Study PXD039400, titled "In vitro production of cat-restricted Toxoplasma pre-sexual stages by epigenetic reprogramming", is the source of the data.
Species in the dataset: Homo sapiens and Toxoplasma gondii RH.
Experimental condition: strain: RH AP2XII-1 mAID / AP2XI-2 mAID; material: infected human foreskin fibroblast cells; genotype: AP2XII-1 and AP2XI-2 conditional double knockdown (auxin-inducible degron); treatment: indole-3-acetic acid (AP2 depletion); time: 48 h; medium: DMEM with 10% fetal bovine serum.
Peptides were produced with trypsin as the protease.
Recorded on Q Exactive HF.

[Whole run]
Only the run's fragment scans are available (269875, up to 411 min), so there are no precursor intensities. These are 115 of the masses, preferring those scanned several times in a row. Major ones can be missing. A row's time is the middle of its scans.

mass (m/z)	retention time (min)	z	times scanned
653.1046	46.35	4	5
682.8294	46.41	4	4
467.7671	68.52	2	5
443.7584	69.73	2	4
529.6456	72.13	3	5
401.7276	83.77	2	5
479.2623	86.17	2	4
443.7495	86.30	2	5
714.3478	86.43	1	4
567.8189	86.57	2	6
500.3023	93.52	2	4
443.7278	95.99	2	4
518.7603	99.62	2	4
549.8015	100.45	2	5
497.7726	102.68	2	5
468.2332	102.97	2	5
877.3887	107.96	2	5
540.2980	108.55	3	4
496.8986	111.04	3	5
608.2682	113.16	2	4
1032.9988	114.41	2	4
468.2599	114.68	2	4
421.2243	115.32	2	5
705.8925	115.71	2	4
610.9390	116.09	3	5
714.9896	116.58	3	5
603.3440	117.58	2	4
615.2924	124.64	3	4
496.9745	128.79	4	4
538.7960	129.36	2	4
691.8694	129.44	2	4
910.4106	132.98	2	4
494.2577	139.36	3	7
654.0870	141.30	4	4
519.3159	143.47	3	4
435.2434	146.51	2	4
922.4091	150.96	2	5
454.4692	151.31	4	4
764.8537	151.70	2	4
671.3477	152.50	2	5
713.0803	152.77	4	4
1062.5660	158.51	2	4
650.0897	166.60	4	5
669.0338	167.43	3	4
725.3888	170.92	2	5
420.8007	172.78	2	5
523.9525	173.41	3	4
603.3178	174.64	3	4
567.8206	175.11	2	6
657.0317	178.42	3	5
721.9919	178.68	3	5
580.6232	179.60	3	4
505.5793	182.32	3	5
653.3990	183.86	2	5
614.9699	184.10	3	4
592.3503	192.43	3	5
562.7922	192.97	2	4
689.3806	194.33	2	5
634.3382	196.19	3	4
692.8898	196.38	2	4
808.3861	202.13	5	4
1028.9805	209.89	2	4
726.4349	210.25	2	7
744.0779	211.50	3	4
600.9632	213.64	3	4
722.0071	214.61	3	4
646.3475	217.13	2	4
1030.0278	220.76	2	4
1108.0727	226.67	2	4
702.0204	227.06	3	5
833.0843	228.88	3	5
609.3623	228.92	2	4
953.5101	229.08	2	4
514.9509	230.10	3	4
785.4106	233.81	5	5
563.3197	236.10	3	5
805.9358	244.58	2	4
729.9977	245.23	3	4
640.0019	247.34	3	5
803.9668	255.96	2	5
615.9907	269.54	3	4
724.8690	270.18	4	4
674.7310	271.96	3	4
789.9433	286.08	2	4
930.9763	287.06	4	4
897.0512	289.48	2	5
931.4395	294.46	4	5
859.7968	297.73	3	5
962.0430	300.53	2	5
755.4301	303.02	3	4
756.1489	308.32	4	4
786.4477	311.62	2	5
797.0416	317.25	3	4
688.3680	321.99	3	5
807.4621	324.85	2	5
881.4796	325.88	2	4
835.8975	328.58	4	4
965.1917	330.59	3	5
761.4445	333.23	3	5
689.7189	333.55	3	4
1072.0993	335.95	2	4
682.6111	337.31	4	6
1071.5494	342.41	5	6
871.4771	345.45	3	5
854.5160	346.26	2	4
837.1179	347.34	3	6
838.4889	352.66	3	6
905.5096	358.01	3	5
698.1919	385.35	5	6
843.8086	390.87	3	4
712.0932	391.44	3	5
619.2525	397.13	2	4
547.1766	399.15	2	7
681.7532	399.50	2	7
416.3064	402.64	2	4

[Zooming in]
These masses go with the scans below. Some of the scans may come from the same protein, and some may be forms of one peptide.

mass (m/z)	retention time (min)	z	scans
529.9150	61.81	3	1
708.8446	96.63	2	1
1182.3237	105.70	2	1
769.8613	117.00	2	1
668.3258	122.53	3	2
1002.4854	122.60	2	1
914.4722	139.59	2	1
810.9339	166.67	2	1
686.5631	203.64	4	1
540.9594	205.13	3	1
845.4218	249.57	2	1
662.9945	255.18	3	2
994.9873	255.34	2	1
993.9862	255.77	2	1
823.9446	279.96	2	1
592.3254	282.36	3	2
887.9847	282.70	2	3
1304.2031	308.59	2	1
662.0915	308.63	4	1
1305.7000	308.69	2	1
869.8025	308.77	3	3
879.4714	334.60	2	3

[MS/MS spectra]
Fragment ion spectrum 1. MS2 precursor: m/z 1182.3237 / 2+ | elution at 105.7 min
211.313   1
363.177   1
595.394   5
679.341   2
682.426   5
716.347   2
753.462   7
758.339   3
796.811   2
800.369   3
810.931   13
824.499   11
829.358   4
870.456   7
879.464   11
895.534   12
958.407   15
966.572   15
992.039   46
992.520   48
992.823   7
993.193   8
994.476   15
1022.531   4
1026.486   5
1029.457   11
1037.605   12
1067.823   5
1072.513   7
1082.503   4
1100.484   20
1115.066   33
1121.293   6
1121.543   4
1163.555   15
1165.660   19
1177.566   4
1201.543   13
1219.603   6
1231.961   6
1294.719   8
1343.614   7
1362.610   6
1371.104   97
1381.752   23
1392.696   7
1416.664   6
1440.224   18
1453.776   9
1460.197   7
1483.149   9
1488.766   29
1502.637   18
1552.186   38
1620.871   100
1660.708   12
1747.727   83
Assignments: no ion series assigned
Best match: not identified

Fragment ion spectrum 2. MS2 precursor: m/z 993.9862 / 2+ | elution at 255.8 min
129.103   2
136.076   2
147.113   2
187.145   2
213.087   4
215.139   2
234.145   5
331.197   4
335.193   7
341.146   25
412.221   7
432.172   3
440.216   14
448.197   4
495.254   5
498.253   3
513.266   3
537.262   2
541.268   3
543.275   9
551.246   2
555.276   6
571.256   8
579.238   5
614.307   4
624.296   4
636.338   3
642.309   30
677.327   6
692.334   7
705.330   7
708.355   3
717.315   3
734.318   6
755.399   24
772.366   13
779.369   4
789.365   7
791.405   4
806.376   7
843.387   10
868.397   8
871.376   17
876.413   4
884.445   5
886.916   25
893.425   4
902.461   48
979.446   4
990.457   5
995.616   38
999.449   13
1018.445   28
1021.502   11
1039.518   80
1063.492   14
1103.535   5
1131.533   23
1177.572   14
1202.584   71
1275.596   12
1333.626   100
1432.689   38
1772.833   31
Assignments:
- 147.113: y1
- 234.145: y2
- 335.193: y3
- 498.253: y4
- 642.309: y6
- 755.399: y7
- 902.461: y8
- 1039.518: y9
- 1202.584: y10
- 1333.626: y11
- 1772.833: y15
- 886.916: y15^2
- 215.139: b2
- 555.276: b5
- 1432.689: b12
- 129.103: y1-H2O
- 624.296: y6-H2O
- 884.445: y8-H2O
- 1021.502: y9-H2O
- 772.366: y13-NH3^2
- 537.262: b5-H2O
- 636.338: b6-H2O
- 187.145: a2
- 213.087: internal-PD
- 341.146: internal-PDQ
- 432.172: internal-MYH
- 440.216: internal-PDQV
- 448.197: internal-YHF
- 571.256: internal-PDQVM
- 579.238: internal-MYHF
- 734.318: internal-PDQVMY
- 136.076: Imm-Y
Best match: LTPDQVMYHFISGYTSK
Estimated confidence: 99%

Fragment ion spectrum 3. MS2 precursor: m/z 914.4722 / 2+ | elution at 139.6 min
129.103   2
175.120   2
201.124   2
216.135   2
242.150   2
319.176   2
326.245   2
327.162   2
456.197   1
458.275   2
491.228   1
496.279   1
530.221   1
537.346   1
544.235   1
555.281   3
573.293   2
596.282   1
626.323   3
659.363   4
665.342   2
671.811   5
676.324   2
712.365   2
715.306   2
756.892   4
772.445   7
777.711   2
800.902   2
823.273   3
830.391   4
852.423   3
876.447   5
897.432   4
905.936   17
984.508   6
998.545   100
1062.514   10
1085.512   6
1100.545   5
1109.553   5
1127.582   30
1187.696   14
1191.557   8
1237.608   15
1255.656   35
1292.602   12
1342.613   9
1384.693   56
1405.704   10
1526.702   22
Assignments:
- 175.120: y1
- 659.363: y5
- 772.445: y6
- 998.545: y8
- 1127.582: y9
- 1255.656: y10
- 1384.693: y11
- 756.892: y12^2
- 573.293: b5
- 830.391: b7
- 555.281: b5-H2O
- 201.124: a2
- 905.936: precursor-NH3^2
- 216.135: internal-SK
Best match: DLSKEQEPEIWNAIR
Estimated confidence: 99%

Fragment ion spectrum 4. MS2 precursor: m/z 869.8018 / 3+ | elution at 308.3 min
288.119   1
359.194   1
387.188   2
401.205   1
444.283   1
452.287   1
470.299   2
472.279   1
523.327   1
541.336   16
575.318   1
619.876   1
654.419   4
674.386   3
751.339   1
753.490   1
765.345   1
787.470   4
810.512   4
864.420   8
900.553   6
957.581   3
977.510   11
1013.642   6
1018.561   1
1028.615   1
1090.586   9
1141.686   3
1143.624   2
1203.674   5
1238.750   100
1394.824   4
Assignments:
- 444.283: y4
- 541.336: y5
- 654.419: y6
- 753.490: y7
- 810.512: y8
- 957.581: y9
- 1028.615: y10
- 751.339: b7
- 864.420: b8
- 977.510: b9
- 1090.586: b10
- 1203.674: b11
- 523.327: y5-H2O
Best match: VDTHPSNIILLTC[+57.0215]DAFGVLPPLSK
Estimated confidence: 99%
Probable second peptide in the scan: ITEGVPQLLIVLTADR (2+, m/z 869.51): b4 401.205, y5 575.318, y6 674.386, y7 787.470, y8 900.553, y9 1013.642, y11 1238.750

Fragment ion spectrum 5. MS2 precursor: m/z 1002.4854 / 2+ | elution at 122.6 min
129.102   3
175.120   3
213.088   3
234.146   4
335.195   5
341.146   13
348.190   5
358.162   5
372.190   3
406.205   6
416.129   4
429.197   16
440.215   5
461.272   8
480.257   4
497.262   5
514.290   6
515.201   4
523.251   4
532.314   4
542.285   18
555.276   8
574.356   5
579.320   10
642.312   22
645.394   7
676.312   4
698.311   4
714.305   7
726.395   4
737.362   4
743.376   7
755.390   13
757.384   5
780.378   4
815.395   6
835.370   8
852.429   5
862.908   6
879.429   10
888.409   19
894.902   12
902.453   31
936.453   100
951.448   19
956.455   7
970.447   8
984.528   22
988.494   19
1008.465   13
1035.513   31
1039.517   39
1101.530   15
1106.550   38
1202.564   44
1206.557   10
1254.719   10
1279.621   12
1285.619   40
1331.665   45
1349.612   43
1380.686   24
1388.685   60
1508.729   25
Assignments:
- 234.146: y2
- 335.195: y3
- 642.312: y6
- 755.390: y7
- 902.453: y8
- 1039.517: y9
- 1202.564: y10
- 1349.612: y11
- 894.902: y15^2
- 555.276: b5
- 129.102: y1-H2O
- 1285.619: y11-CH4SO
- 780.378: y13-NH3^2
- 862.908: y15-CH4SO^2
- 936.453: y16-H2O^2
- 341.146: internal-PDQ
- 348.190: internal-FIS
- 440.215: internal-PDQV
Best match: LTPDQVM[+15.9949]YHFISGYTSK isolated at M+1
Estimated confidence: 99%

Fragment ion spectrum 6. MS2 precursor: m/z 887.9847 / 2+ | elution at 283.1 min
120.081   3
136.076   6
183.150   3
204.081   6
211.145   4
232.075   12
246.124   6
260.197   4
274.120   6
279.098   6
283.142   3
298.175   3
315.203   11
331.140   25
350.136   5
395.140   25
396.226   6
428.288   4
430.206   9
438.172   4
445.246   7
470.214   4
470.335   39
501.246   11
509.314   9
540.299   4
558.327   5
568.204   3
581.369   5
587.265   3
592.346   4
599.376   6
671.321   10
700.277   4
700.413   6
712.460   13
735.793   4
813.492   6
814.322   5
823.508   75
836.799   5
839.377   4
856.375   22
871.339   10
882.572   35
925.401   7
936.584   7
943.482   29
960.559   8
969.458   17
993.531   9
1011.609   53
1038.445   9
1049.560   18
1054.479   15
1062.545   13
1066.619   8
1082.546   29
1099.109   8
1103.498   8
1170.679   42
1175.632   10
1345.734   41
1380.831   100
Assignments:
- 315.203: y3
- 428.288: y4
- 823.508: y8
- 936.584: y9
- 1170.679: y11
- 1380.831: y13
- 232.075: b2
- 395.140: b3
- 839.377: b7
- 298.175: y3-NH3
- 587.265: b5-H2O
- 204.081: a2
- 283.142: internal-PNA
- 396.226: internal-IPNA
- 445.246: internal-AYPL
- 558.327: internal-PLSFI
- 120.081: Imm-F
- 136.076: Imm-Y
Best match: C[+57.0215]AYPLSFIPNALLPAK
Estimated confidence: 90%
Probable second peptide in the scan: YDAM[+15.9949]ALGNHEFDNGVEGLIEPLLK (3+, m/z 887.77): y2 260.197, b2 279.098, b3 350.136, y4 470.335, y5 599.376, y6 712.460, y8 882.572, y9 1011.609

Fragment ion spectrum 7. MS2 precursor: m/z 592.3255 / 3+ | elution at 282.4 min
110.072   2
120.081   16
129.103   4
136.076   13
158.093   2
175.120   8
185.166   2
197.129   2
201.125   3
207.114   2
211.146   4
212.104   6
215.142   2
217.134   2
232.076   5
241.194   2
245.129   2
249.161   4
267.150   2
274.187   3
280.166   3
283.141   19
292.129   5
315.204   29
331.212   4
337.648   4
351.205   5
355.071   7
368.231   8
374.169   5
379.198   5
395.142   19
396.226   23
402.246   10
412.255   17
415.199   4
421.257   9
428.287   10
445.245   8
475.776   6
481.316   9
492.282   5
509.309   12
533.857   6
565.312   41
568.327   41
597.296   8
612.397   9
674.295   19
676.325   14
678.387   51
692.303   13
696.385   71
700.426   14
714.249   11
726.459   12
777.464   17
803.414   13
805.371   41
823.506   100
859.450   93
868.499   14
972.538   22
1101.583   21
Same neutral mass as scan 6, at another charge. Recurring here: that scan's b2, b3, y3, y4 and y8.
Assignments:
- 315.204: y3
- 428.287: y4
- 612.397: y6
- 726.459: y7
- 823.506: y8
- 412.255: y8^2
- 232.076: b2
- 395.142: b3
- 692.303: b6
- 129.103: y1-H2O
- 201.125: y2-NH3
- 674.295: b6-H2O
- 283.141: internal-PNA
- 396.226: internal-IPNA
- 445.245: internal-AYPL
- 509.309: internal-PNALL
- 120.081: Imm-F
- 136.076: Imm-Y
Best match: C[+57.0215]AYPLSFIPNALLPAK
Estimated confidence: 99%
Probable second peptide in the scan: DKTSPFELYQFFVR (3+, m/z 592.97): y1 175.120, y2 274.187, y3 421.257, y4 568.327, y5 696.385, b7 805.371, y6 859.450, y7 972.538, y8 1101.583

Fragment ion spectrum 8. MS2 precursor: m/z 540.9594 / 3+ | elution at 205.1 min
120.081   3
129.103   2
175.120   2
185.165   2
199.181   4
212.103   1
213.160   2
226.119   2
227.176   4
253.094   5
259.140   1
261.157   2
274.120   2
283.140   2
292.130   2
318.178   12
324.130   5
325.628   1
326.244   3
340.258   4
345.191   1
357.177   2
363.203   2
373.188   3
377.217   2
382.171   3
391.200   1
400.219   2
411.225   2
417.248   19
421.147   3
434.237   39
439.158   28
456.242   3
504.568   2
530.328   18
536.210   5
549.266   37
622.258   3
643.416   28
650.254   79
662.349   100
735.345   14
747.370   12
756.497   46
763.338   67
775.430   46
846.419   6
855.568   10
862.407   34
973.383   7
Assignments:
- 175.120: y1
- 377.217: y3
- 434.237: y4
- 549.266: y5
- 662.349: y6
- 775.430: y7
- 292.130: b3
- 391.200: b4
- 747.370: b7
- 259.140: y2-NH3
- 274.120: b3-H2O
- 373.188: b4-H2O
- 363.203: a4
- 326.244: internal-VII
- 357.177: internal-LEN
- 120.081: Imm-F
Best match: FGSVLENVIIDGTTR
Estimated confidence: 99%
Probable second peptide in the scan: DHADPNIVILLVGNK (3+, m/z 539.97): b2 253.094, y2 261.157, y3 318.178, b3 324.130, y4 417.248, b4 439.158, y5 530.328, b5 536.210, y6 643.416, b6 650.254, y7 756.497, b7 763.338, y8 855.568, b8 862.407

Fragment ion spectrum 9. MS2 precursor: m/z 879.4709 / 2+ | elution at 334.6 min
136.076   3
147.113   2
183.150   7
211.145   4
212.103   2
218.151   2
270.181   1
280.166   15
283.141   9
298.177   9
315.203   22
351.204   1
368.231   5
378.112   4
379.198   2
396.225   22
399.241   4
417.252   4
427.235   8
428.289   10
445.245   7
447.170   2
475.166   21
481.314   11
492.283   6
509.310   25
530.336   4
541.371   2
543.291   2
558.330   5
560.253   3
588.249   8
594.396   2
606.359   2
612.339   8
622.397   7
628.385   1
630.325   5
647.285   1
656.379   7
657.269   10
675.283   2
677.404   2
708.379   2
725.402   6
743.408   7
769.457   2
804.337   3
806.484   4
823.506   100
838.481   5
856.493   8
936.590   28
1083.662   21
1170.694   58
Compared with scan 7, this peptide measures about 17.03 Da lighter. Recurring here: that scan's y3, y4 and y8. Shifted by that mass: scan 7's b3 to 378.112, b6 to 675.283.
Assignments:
- 147.113: y1
- 218.151: y2
- 315.203: y3
- 428.289: y4
- 541.371: y5
- 823.506: y8
- 936.590: y9
- 1083.662: y10
- 1170.694: y11
- 378.112: b3
- 475.166: b4
- 588.249: b5
- 675.283: b6
- 298.177: y3-NH3
- 806.484: y8-NH3
- 657.269: b6-H2O
- 804.337: b7-H2O
- 447.170: a4
- 560.253: a5
- 647.285: a6
- 183.150: internal-PL-CO
- 211.145: internal-PL
- 212.103: internal-PN
- 283.141: internal-PNA
- 396.225: internal-IPNA
- 445.245: internal-AYPL
- 509.310: internal-PNALL
- 558.330: internal-PLSFI
- 606.359: internal-PNALLP
- 136.076: Imm-Y
Best match: C[+39.9949]AYPLSFIPNALLPAK
Estimated confidence: 70%
Could also be: something else (30%)

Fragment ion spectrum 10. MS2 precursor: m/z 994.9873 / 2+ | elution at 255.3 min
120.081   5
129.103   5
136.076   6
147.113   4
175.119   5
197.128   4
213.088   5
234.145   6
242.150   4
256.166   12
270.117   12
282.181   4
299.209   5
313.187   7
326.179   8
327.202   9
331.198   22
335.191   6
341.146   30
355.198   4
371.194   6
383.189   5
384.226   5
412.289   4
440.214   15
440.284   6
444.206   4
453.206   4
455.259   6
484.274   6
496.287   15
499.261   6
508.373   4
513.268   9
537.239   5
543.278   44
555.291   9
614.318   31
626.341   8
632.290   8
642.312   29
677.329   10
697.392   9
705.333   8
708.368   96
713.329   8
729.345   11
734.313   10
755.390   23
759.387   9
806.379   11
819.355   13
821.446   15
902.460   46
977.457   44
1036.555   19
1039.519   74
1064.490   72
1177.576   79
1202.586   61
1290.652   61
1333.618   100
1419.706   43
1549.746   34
Assignments:
- 147.113: y1
- 234.145: y2
- 335.191: y3
- 642.312: y6
- 755.390: y7
- 902.460: y8
- 1039.519: y9
- 1202.586: y10
- 1333.618: y11
- 129.103: y1-H2O
- 197.128: b2-H2O
- 341.146: internal-PDQ
- 440.214: internal-PDQV
- 734.313: internal-PDQVMY
- 120.081: Imm-F
- 136.076: Imm-Y
Best match: LTPDQVMYHFISGYTSK isolated at M+2
Estimated confidence: 95%
Could also be: LTPDQ[+0.9840]VMYHFISGYTSK isolated at M+1 (5%)
The extra dalton could be deamidation or an isotope peak.

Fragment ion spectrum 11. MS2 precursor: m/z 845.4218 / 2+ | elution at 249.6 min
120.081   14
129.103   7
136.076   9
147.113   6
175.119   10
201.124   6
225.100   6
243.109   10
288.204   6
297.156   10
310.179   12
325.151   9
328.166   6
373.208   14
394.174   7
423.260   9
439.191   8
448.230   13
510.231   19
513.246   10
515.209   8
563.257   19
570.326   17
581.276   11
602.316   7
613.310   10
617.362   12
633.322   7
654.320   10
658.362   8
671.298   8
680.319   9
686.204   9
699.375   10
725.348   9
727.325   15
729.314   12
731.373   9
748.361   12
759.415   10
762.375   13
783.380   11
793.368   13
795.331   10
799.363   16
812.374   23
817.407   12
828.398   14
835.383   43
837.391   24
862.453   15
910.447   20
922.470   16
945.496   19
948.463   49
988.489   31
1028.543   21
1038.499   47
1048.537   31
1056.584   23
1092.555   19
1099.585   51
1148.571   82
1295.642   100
Assignments:
- 147.113: y1
- 310.179: y2
- 423.260: y3
- 570.326: y4
- 699.375: y5
- 945.496: y7
- 1092.555: y8
- 243.109: b2
- 129.103: y1-H2O
- 1028.543: y8-CH4SO
- 1099.585: y9-CH4SO
- 225.100: b2-H2O
- 325.151: b3-NH3
- 439.191: b4-NH3
- 510.231: b5-NH3
- 581.276: b6-NH3
- 727.325: b7-H2O
- 120.081: Imm-F
- 136.076: Imm-Y
Best match: QNVNAAM[+15.9949]VFEFLYK
Estimated confidence: 99%

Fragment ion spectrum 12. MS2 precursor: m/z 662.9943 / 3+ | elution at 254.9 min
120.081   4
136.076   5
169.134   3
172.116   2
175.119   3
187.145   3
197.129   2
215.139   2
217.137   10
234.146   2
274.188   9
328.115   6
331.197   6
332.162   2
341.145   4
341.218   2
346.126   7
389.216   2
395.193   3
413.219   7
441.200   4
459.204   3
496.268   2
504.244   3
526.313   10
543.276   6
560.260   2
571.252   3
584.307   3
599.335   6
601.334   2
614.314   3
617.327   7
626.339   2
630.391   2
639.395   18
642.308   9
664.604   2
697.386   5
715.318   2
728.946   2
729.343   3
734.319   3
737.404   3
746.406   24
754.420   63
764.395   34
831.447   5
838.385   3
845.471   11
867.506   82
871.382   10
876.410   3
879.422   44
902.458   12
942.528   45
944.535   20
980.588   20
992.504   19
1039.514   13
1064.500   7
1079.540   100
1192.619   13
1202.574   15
The same neutral mass as scan 2, at another charge. Shared peaks include scan 2's b2, y2, y6, y8, y9 and y10.
Assignments:
- 234.146: y2
- 642.308: y6
- 902.458: y8
- 1039.514: y9
- 1202.574: y10
- 838.385: y14^2
- 215.139: b2
- 197.129: b2-H2O
- 187.145: a2
- 120.081: Imm-F
- 136.076: Imm-Y
Best match: LTPDQVMYHFISGYTSK
Estimated confidence: 90%

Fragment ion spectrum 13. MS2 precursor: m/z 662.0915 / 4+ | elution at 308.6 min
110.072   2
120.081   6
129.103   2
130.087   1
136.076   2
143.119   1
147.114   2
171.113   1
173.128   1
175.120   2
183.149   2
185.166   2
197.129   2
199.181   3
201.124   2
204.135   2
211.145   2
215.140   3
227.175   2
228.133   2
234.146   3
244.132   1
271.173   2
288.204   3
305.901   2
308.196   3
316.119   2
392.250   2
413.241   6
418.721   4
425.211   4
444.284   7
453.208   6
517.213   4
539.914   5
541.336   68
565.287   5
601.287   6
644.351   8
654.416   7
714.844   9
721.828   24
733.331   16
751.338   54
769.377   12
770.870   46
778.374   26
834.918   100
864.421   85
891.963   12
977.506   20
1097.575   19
Assignments:
- 147.114: y1
- 234.146: y2
- 444.284: y4
- 541.336: y5
- 271.173: y5^2
- 654.416: y6
- 721.828: y13^2
- 778.374: y14^2
- 834.918: y15^2
- 453.208: b4
- 751.338: b7
- 864.421: b8
- 977.506: b9
- 129.103: y1-H2O
- 130.087: y1-NH3
- 769.377: y14-H2O^2
- 733.331: b7-H2O
- 644.351: b12-NH3^2
- 173.128: internal-LS-CO
- 183.149: internal-LP-CO
- 197.129: internal-LT-H2O
- 199.181: internal-II-CO
- 201.124: internal-LS
- 211.145: internal-LP
- 215.140: internal-LT
- 227.175: internal-II
- 228.133: internal-NI
- 308.196: internal-LPP
- 110.072: Imm-H
- 120.081: Imm-F
Best match: VDTHPSNIILLTC[+57.0215]DAFGVLPPLSK + a calcium ion in place of two protons (+37.947 Da) (site open)
Estimated confidence: 40%
Could also be: something else (60%)

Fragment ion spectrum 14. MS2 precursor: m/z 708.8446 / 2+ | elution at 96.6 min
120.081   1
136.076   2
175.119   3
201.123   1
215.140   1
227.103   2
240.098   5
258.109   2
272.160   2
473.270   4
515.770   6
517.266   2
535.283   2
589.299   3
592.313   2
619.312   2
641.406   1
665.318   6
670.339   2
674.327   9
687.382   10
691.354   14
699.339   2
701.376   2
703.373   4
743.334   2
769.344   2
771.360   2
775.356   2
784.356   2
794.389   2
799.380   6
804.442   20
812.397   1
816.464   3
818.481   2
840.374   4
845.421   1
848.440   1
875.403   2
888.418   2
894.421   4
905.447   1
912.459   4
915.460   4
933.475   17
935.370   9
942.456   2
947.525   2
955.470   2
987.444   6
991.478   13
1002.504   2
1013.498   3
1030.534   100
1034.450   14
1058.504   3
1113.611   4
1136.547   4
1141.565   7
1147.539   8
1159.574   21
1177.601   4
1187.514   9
Assignments:
- 175.119: y1
- 691.354: y5
- 804.442: y6
- 933.475: y7
- 1030.534: y8
- 515.770: y8^2
- 1159.574: y9
- 258.109: b2
- 674.327: y5-NH3
- 1013.498: y8-NH3
- 1141.565: y9-H2O
- 240.098: b2-H2O
- 227.103: internal-EP
- 743.334: internal-PEIW[+31.9898]NA
Best match: EQEPEIW[+31.9898]NAIR
Estimated confidence: 85%
Could also be: something else (15%)

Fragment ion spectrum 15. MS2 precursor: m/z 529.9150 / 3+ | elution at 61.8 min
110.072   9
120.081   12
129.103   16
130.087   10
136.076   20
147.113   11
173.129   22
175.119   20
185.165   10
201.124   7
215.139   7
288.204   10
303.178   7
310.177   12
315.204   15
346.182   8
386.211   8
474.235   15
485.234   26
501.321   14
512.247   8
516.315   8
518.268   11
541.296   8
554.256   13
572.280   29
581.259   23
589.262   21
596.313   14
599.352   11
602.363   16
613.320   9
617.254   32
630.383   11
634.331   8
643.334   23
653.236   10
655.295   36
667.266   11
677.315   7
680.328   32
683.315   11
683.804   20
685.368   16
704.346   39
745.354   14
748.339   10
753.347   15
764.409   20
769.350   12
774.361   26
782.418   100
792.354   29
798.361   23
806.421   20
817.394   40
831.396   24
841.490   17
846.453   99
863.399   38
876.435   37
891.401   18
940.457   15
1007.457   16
Assignments:
- 147.113: y1
- 581.259: y4
- 680.328: y5
- 817.394: y6
- 617.254: y10^2
- 129.103: y1-H2O
- 130.087: y1-NH3
- 753.347: b7-H2O
- 655.295: b11-NH3^2
- 110.072: Imm-H
Best match: QLIGDDEHVW[+31.9898]TDK
Estimated confidence: 40%
Could also be: something else (60%)

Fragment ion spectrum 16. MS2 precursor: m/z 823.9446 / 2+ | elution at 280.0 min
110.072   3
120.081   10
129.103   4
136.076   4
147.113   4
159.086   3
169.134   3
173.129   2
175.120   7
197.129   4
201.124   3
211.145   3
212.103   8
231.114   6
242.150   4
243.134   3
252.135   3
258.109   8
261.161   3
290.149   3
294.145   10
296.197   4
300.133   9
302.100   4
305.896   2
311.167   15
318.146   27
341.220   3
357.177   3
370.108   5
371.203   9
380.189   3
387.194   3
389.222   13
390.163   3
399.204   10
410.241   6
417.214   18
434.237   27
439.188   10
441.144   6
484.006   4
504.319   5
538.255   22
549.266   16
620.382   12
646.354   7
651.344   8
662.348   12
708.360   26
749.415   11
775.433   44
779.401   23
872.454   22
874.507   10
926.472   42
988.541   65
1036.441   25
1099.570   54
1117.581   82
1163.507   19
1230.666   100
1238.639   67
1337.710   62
Against scan 8, this peptide measures about 26.02 Da heavier. The peaks in common include scan 8's y1, y4, y5, y6 and y7. Shifted by that mass: that scan's b3 to 318.146, b4 to 417.214.
Assignments:
- 175.120: y1
- 434.237: y4
- 549.266: y5
- 662.348: y6
- 775.433: y7
- 874.507: y8
- 988.541: y9
- 1117.581: y10
- 1230.666: y11
- 231.114: b2
- 318.146: b3
- 417.214: b4
- 872.454: b8
- 1099.570: y10-H2O
- 300.133: b3-H2O
- 399.204: b4-H2O
- 290.149: a3
- 389.222: a4
- 243.134: internal-LE
- 357.177: internal-LEN
- 120.081: Imm-F
Best match: [+26.0157]-FGSVLENVIIDGTTR
Estimated confidence: 85%
Could also be: something else (15%)

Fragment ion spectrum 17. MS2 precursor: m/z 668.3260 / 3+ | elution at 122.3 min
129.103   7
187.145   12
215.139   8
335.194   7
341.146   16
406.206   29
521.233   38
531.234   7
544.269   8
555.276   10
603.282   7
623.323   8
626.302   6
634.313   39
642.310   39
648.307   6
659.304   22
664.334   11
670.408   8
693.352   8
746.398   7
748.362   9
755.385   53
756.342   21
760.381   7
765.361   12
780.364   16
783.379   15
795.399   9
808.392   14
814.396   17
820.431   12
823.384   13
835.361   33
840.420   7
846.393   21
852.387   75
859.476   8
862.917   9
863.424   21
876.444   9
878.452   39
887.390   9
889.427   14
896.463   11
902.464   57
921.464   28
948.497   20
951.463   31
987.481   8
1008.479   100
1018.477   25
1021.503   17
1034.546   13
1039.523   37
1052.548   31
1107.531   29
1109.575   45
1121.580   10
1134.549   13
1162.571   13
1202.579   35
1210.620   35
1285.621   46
Against scan 12, this peptide measures about 16.00 Da heavier. The peaks in common include that scan's b2, y6, y8, y9 and y10. Moved by the same mass, divided by the ion's charge: scan 12's y14^2 to 846.393.
Assignments:
- 335.194: y3
- 642.310: y6
- 755.385: y7
- 902.464: y8
- 1039.523: y9
- 1202.579: y10
- 846.393: y14^2
- 215.139: b2
- 555.276: b5
- 129.103: y1-H2O
- 1021.503: y9-H2O
- 1285.621: y11-CH4SO
- 780.364: y13-NH3^2
- 814.396: y14-CH4SO^2
- 783.379: b7-H2O
- 187.145: a2
- 341.146: internal-PDQ
Best match: LTPDQVM[+15.9949]YHFISGYTSK
Estimated confidence: 99%

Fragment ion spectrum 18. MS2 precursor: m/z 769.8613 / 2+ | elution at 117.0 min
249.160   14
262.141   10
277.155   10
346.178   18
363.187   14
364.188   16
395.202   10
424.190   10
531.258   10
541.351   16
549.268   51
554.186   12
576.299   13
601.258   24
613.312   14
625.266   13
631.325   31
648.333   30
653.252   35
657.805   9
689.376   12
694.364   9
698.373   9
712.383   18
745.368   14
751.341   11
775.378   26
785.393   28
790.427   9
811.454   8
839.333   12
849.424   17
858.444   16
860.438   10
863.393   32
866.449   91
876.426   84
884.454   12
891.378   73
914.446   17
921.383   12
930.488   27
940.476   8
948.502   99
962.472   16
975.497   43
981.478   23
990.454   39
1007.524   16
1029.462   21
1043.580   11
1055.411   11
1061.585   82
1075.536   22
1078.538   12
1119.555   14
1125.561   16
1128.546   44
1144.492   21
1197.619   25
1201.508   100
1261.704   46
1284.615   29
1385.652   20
Assignments:
- 262.141: y2
- 363.187: y3
- 549.268: y4
- 648.333: y5
- 785.393: y6
- 914.446: y7
- 1029.462: y8
- 1144.492: y9
- 1201.508: y10
- 601.258: y10^2
- 657.805: y11^2
- 891.378: b8
- 990.454: b9
- 531.258: y4-H2O
- 863.393: a8
Best match: [-17.0265]-QLIGDDEHVWTDK
Estimated confidence: 99%
Probable second peptide in the scan: LYSILGTTLKDEGK (2+, m/z 769.43): b2 277.155, b3 364.188, y5 576.299, y7 790.427, y9 948.502, y10 1061.585, y12 1261.704

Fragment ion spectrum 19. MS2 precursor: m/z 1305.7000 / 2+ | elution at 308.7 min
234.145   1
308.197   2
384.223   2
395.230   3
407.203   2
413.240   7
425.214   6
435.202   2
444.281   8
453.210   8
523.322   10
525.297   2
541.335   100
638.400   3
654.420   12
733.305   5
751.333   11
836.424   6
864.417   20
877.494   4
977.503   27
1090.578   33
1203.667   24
Assignments:
- 234.145: y2
- 444.281: y4
- 541.335: y5
- 654.420: y6
- 453.210: b4
- 751.333: b7
- 864.417: b8
- 977.503: b9
- 1090.578: b10
- 1203.667: b11
- 523.322: y5-H2O
- 435.202: b4-H2O
- 425.214: a4
- 836.424: a8
- 308.197: internal-LPP
- 395.230: internal-PPLS
Best match: VDTHPSNIILLTC[+57.0215]DAFGVLPPLSK isolated at M+3
Estimated confidence: 90%

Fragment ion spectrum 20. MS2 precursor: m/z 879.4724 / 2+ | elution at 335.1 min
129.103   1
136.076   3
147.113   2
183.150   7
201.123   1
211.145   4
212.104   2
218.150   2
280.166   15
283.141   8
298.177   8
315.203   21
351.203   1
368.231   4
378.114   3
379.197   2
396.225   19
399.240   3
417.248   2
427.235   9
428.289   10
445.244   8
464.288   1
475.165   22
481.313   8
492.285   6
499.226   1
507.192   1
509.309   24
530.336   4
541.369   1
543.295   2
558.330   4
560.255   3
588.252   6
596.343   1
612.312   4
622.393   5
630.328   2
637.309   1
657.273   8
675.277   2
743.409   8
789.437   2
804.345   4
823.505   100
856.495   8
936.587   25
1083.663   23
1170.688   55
Compared with scan 7, the neutral mass is about 17.02 Da lighter. Recurring here: scan 7's y3, y4 and y8. Shifted by that mass: scan 7's b3 to 378.114, b6 to 675.277.
Assignments:
- 147.113: y1
- 218.150: y2
- 315.203: y3
- 428.289: y4
- 541.369: y5
- 823.505: y8
- 936.587: y9
- 1083.663: y10
- 1170.688: y11
- 378.114: b3
- 475.165: b4
- 588.252: b5
- 675.277: b6
- 129.103: y1-H2O
- 201.123: y2-NH3
- 298.177: y3-NH3
- 657.273: b6-H2O
- 804.345: b7-H2O
- 560.255: a5
- 183.150: internal-PL-CO
- 211.145: internal-PL
- 212.104: internal-PN
- 283.141: internal-PNA
- 396.225: internal-IPNA
- 445.244: internal-AYPL
- 509.309: internal-PNALL
- 558.330: internal-PLSFI
- 136.076: Imm-Y
Best match: C[+39.9949]AYPLSFIPNALLPAK
Estimated confidence: 70%
Could also be: something else (30%)

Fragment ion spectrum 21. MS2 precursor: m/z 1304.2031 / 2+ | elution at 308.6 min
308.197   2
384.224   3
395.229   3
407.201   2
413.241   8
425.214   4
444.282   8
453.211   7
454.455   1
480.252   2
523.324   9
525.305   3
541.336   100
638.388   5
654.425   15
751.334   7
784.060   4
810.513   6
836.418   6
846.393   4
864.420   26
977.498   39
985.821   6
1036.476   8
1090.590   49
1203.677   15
The same neutral mass as scan 4, in a different charge state and at about the same time. The peaks in common include scan 4's b8, b9, b10, b11, y4, y5, y6 and y8.
Assignments:
- 444.282: y4
- 541.336: y5
- 654.425: y6
- 810.513: y8
- 453.211: b4
- 751.334: b7
- 864.420: b8
- 977.498: b9
- 1090.590: b10
- 1203.677: b11
- 523.324: y5-H2O
- 425.214: a4
- 308.197: internal-LPP
- 395.229: internal-PPLS
- 525.305: internal-PSNII
- 638.388: internal-PSNIIL
Best match: VDTHPSNIILLTC[+57.0215]DAFGVLPPLSK
Estimated confidence: 90%

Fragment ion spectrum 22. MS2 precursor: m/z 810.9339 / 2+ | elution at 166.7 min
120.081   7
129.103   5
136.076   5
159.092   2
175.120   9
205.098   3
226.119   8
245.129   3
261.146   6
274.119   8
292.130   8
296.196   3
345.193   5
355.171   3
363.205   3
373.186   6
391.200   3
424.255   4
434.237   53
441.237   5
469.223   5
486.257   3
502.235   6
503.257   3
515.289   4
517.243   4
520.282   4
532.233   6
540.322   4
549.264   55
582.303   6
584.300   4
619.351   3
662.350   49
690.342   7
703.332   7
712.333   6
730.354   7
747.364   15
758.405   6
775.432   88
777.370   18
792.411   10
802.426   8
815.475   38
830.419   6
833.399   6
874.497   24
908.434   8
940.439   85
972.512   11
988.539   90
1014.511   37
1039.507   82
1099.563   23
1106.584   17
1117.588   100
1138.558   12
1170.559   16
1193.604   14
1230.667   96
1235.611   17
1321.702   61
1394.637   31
Same neutral mass as scan 8, at another charge, but 38 min earlier. Recurring here: that scan's b3, b4, b7, y1, y4, y5, y6 and y7.
Assignments:
- 175.120: y1
- 434.237: y4
- 549.264: y5
- 662.350: y6
- 775.432: y7
- 874.497: y8
- 988.539: y9
- 1117.588: y10
- 1230.667: y11
- 205.098: b2
- 292.130: b3
- 391.200: b4
- 747.364: b7
- 532.233: y5-NH3
- 758.405: y7-NH3
- 486.257: y9-NH3^2
- 274.119: b3-H2O
- 373.186: b4-H2O
- 363.205: a4
- 802.426: precursor-NH3^2
- 120.081: Imm-F
Best match: FGSVLENVIIDGTTR
Estimated confidence: 99%

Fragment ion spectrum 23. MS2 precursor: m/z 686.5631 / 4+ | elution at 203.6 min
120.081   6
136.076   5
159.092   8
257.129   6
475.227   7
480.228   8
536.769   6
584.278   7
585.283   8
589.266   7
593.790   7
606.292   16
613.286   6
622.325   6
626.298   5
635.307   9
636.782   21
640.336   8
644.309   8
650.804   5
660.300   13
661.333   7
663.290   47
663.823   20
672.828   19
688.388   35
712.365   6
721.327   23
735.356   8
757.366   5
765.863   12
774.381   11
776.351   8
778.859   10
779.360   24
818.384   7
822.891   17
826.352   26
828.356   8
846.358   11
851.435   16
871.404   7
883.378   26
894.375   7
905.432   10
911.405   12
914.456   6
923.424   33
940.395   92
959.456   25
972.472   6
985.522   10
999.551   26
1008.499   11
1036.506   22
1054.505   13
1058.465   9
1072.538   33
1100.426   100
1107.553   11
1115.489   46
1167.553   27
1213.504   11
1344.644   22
Assignments:
- 475.227: y4
- 663.290: y6
- 826.352: y7
- 883.378: y8
- 940.395: y9
- 1100.426: y10
- 1213.504: y11
- 846.358: b7
- 959.456: b8
- 480.228: b8^2
- 1072.538: b9
- 536.769: b9^2
- 593.790: b10^2
- 644.309: b11^2
- 1344.644: b12
- 672.828: b12^2
- 765.863: b13^2
- 828.356: b7-H2O
- 1054.505: b9-H2O
- 585.283: b10-NH3^2
- 635.307: b11-H2O^2
- 663.823: b12-H2O^2
- 757.366: b13-NH3^2
- 136.076: Imm-Y
- 159.092: Imm-W
Best match: EHNAHAWLLNTGWIC[+57.0215]GGYGMNEGR
Estimated confidence: 99%
Probable second peptide in the scan: ASQKPQPNFPSPEYMIFDHEFTK (4+, m/z 685.33): y5 661.333, b8 851.435, y7 923.424, y8 1036.506, y9 1167.553

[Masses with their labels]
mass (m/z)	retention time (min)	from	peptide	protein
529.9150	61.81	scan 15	QLIGDDEHVW[+31.9898]TDK (only a guess)	phosphoenolpyruvate carboxykinase (ATP) (V4Z074), if the peptide is right
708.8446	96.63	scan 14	EQEPEIW[+31.9898]NAIR	phosphoenolpyruvate carboxykinase (ATP) (V4Z074)
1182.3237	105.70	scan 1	unlabelled	-
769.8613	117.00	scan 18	[-17.0265]-QLIGDDEHVWTDK	phosphoenolpyruvate carboxykinase (ATP) (V4Z074)
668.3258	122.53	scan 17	LTPDQVM[+15.9949]YHFISGYTSK	phosphoenolpyruvate carboxykinase (ATP) (V4Z074)
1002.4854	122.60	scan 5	LTPDQVM[+15.9949]YHFISGYTSK isolated at M+1	phosphoenolpyruvate carboxykinase (ATP) (V4Z074)
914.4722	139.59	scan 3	DLSKEQEPEIWNAIR	phosphoenolpyruvate carboxykinase (ATP) (V4Z074)
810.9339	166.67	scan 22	FGSVLENVIIDGTTR	phosphoenolpyruvate carboxykinase (ATP) (V4Z074)
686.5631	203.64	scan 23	EHNAHAWLLNTGWIC[+57.0215]GGYGMNEGR	phosphoenolpyruvate carboxykinase (ATP) (V4Z074)
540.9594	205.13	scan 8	FGSVLENVIIDGTTR	phosphoenolpyruvate carboxykinase (ATP) (V4Z074)
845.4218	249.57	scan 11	QNVNAAM[+15.9949]VFEFLYK	AP2M1
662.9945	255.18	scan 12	LTPDQVMYHFISGYTSK	phosphoenolpyruvate carboxykinase (ATP) (V4Z074)
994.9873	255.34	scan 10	LTPDQVMYHFISGYTSK isolated at M+2	phosphoenolpyruvate carboxykinase (ATP) (V4Z074)
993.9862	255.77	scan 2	LTPDQVMYHFISGYTSK	phosphoenolpyruvate carboxykinase (ATP) (V4Z074)
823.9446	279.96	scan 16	[+26.0157]-FGSVLENVIIDGTTR	phosphoenolpyruvate carboxykinase (ATP) (V4Z074)
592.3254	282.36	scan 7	C[+57.0215]AYPLSFIPNALLPAK	phosphoenolpyruvate carboxykinase (ATP) (V4Z074)
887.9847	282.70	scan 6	C[+57.0215]AYPLSFIPNALLPAK	phosphoenolpyruvate carboxykinase (ATP) (V4Z074)
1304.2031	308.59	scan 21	VDTHPSNIILLTC[+57.0215]DAFGVLPPLSK	phosphoenolpyruvate carboxykinase (ATP) (V4Z074)
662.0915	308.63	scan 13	VDTHPSNIILLTC[+57.0215]DAFGVLPPLSK with a calcium ion in place of two protons (+37.947 Da); the site is not settled (only a guess)	phosphoenolpyruvate carboxykinase (ATP) (V4Z074), if the peptide is right
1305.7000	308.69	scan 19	VDTHPSNIILLTC[+57.0215]DAFGVLPPLSK isolated at M+3	phosphoenolpyruvate carboxykinase (ATP) (V4Z074)
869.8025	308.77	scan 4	VDTHPSNIILLTC[+57.0215]DAFGVLPPLSK	phosphoenolpyruvate carboxykinase (ATP) (V4Z074)
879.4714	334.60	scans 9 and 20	C[+39.9949]AYPLSFIPNALLPAK (uncertain)	phosphoenolpyruvate carboxykinase (ATP) (V4Z074), if the peptide is right

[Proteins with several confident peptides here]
- Scans 2, 3, 4, 5, 6, 7, 8, 10, 12, 14, 16, 17, 18, 19, 21, 22 and 23: 8 peptides of phosphoenolpyruvate carboxykinase (ATP) (TGVEG_289650, V4Z074, Toxoplasma gondii). These scans cover residues 395-407, 422-451, 466-522 and 563-586 of its 677 residues. Scans 9, 13, 15 and 20 may belong here too.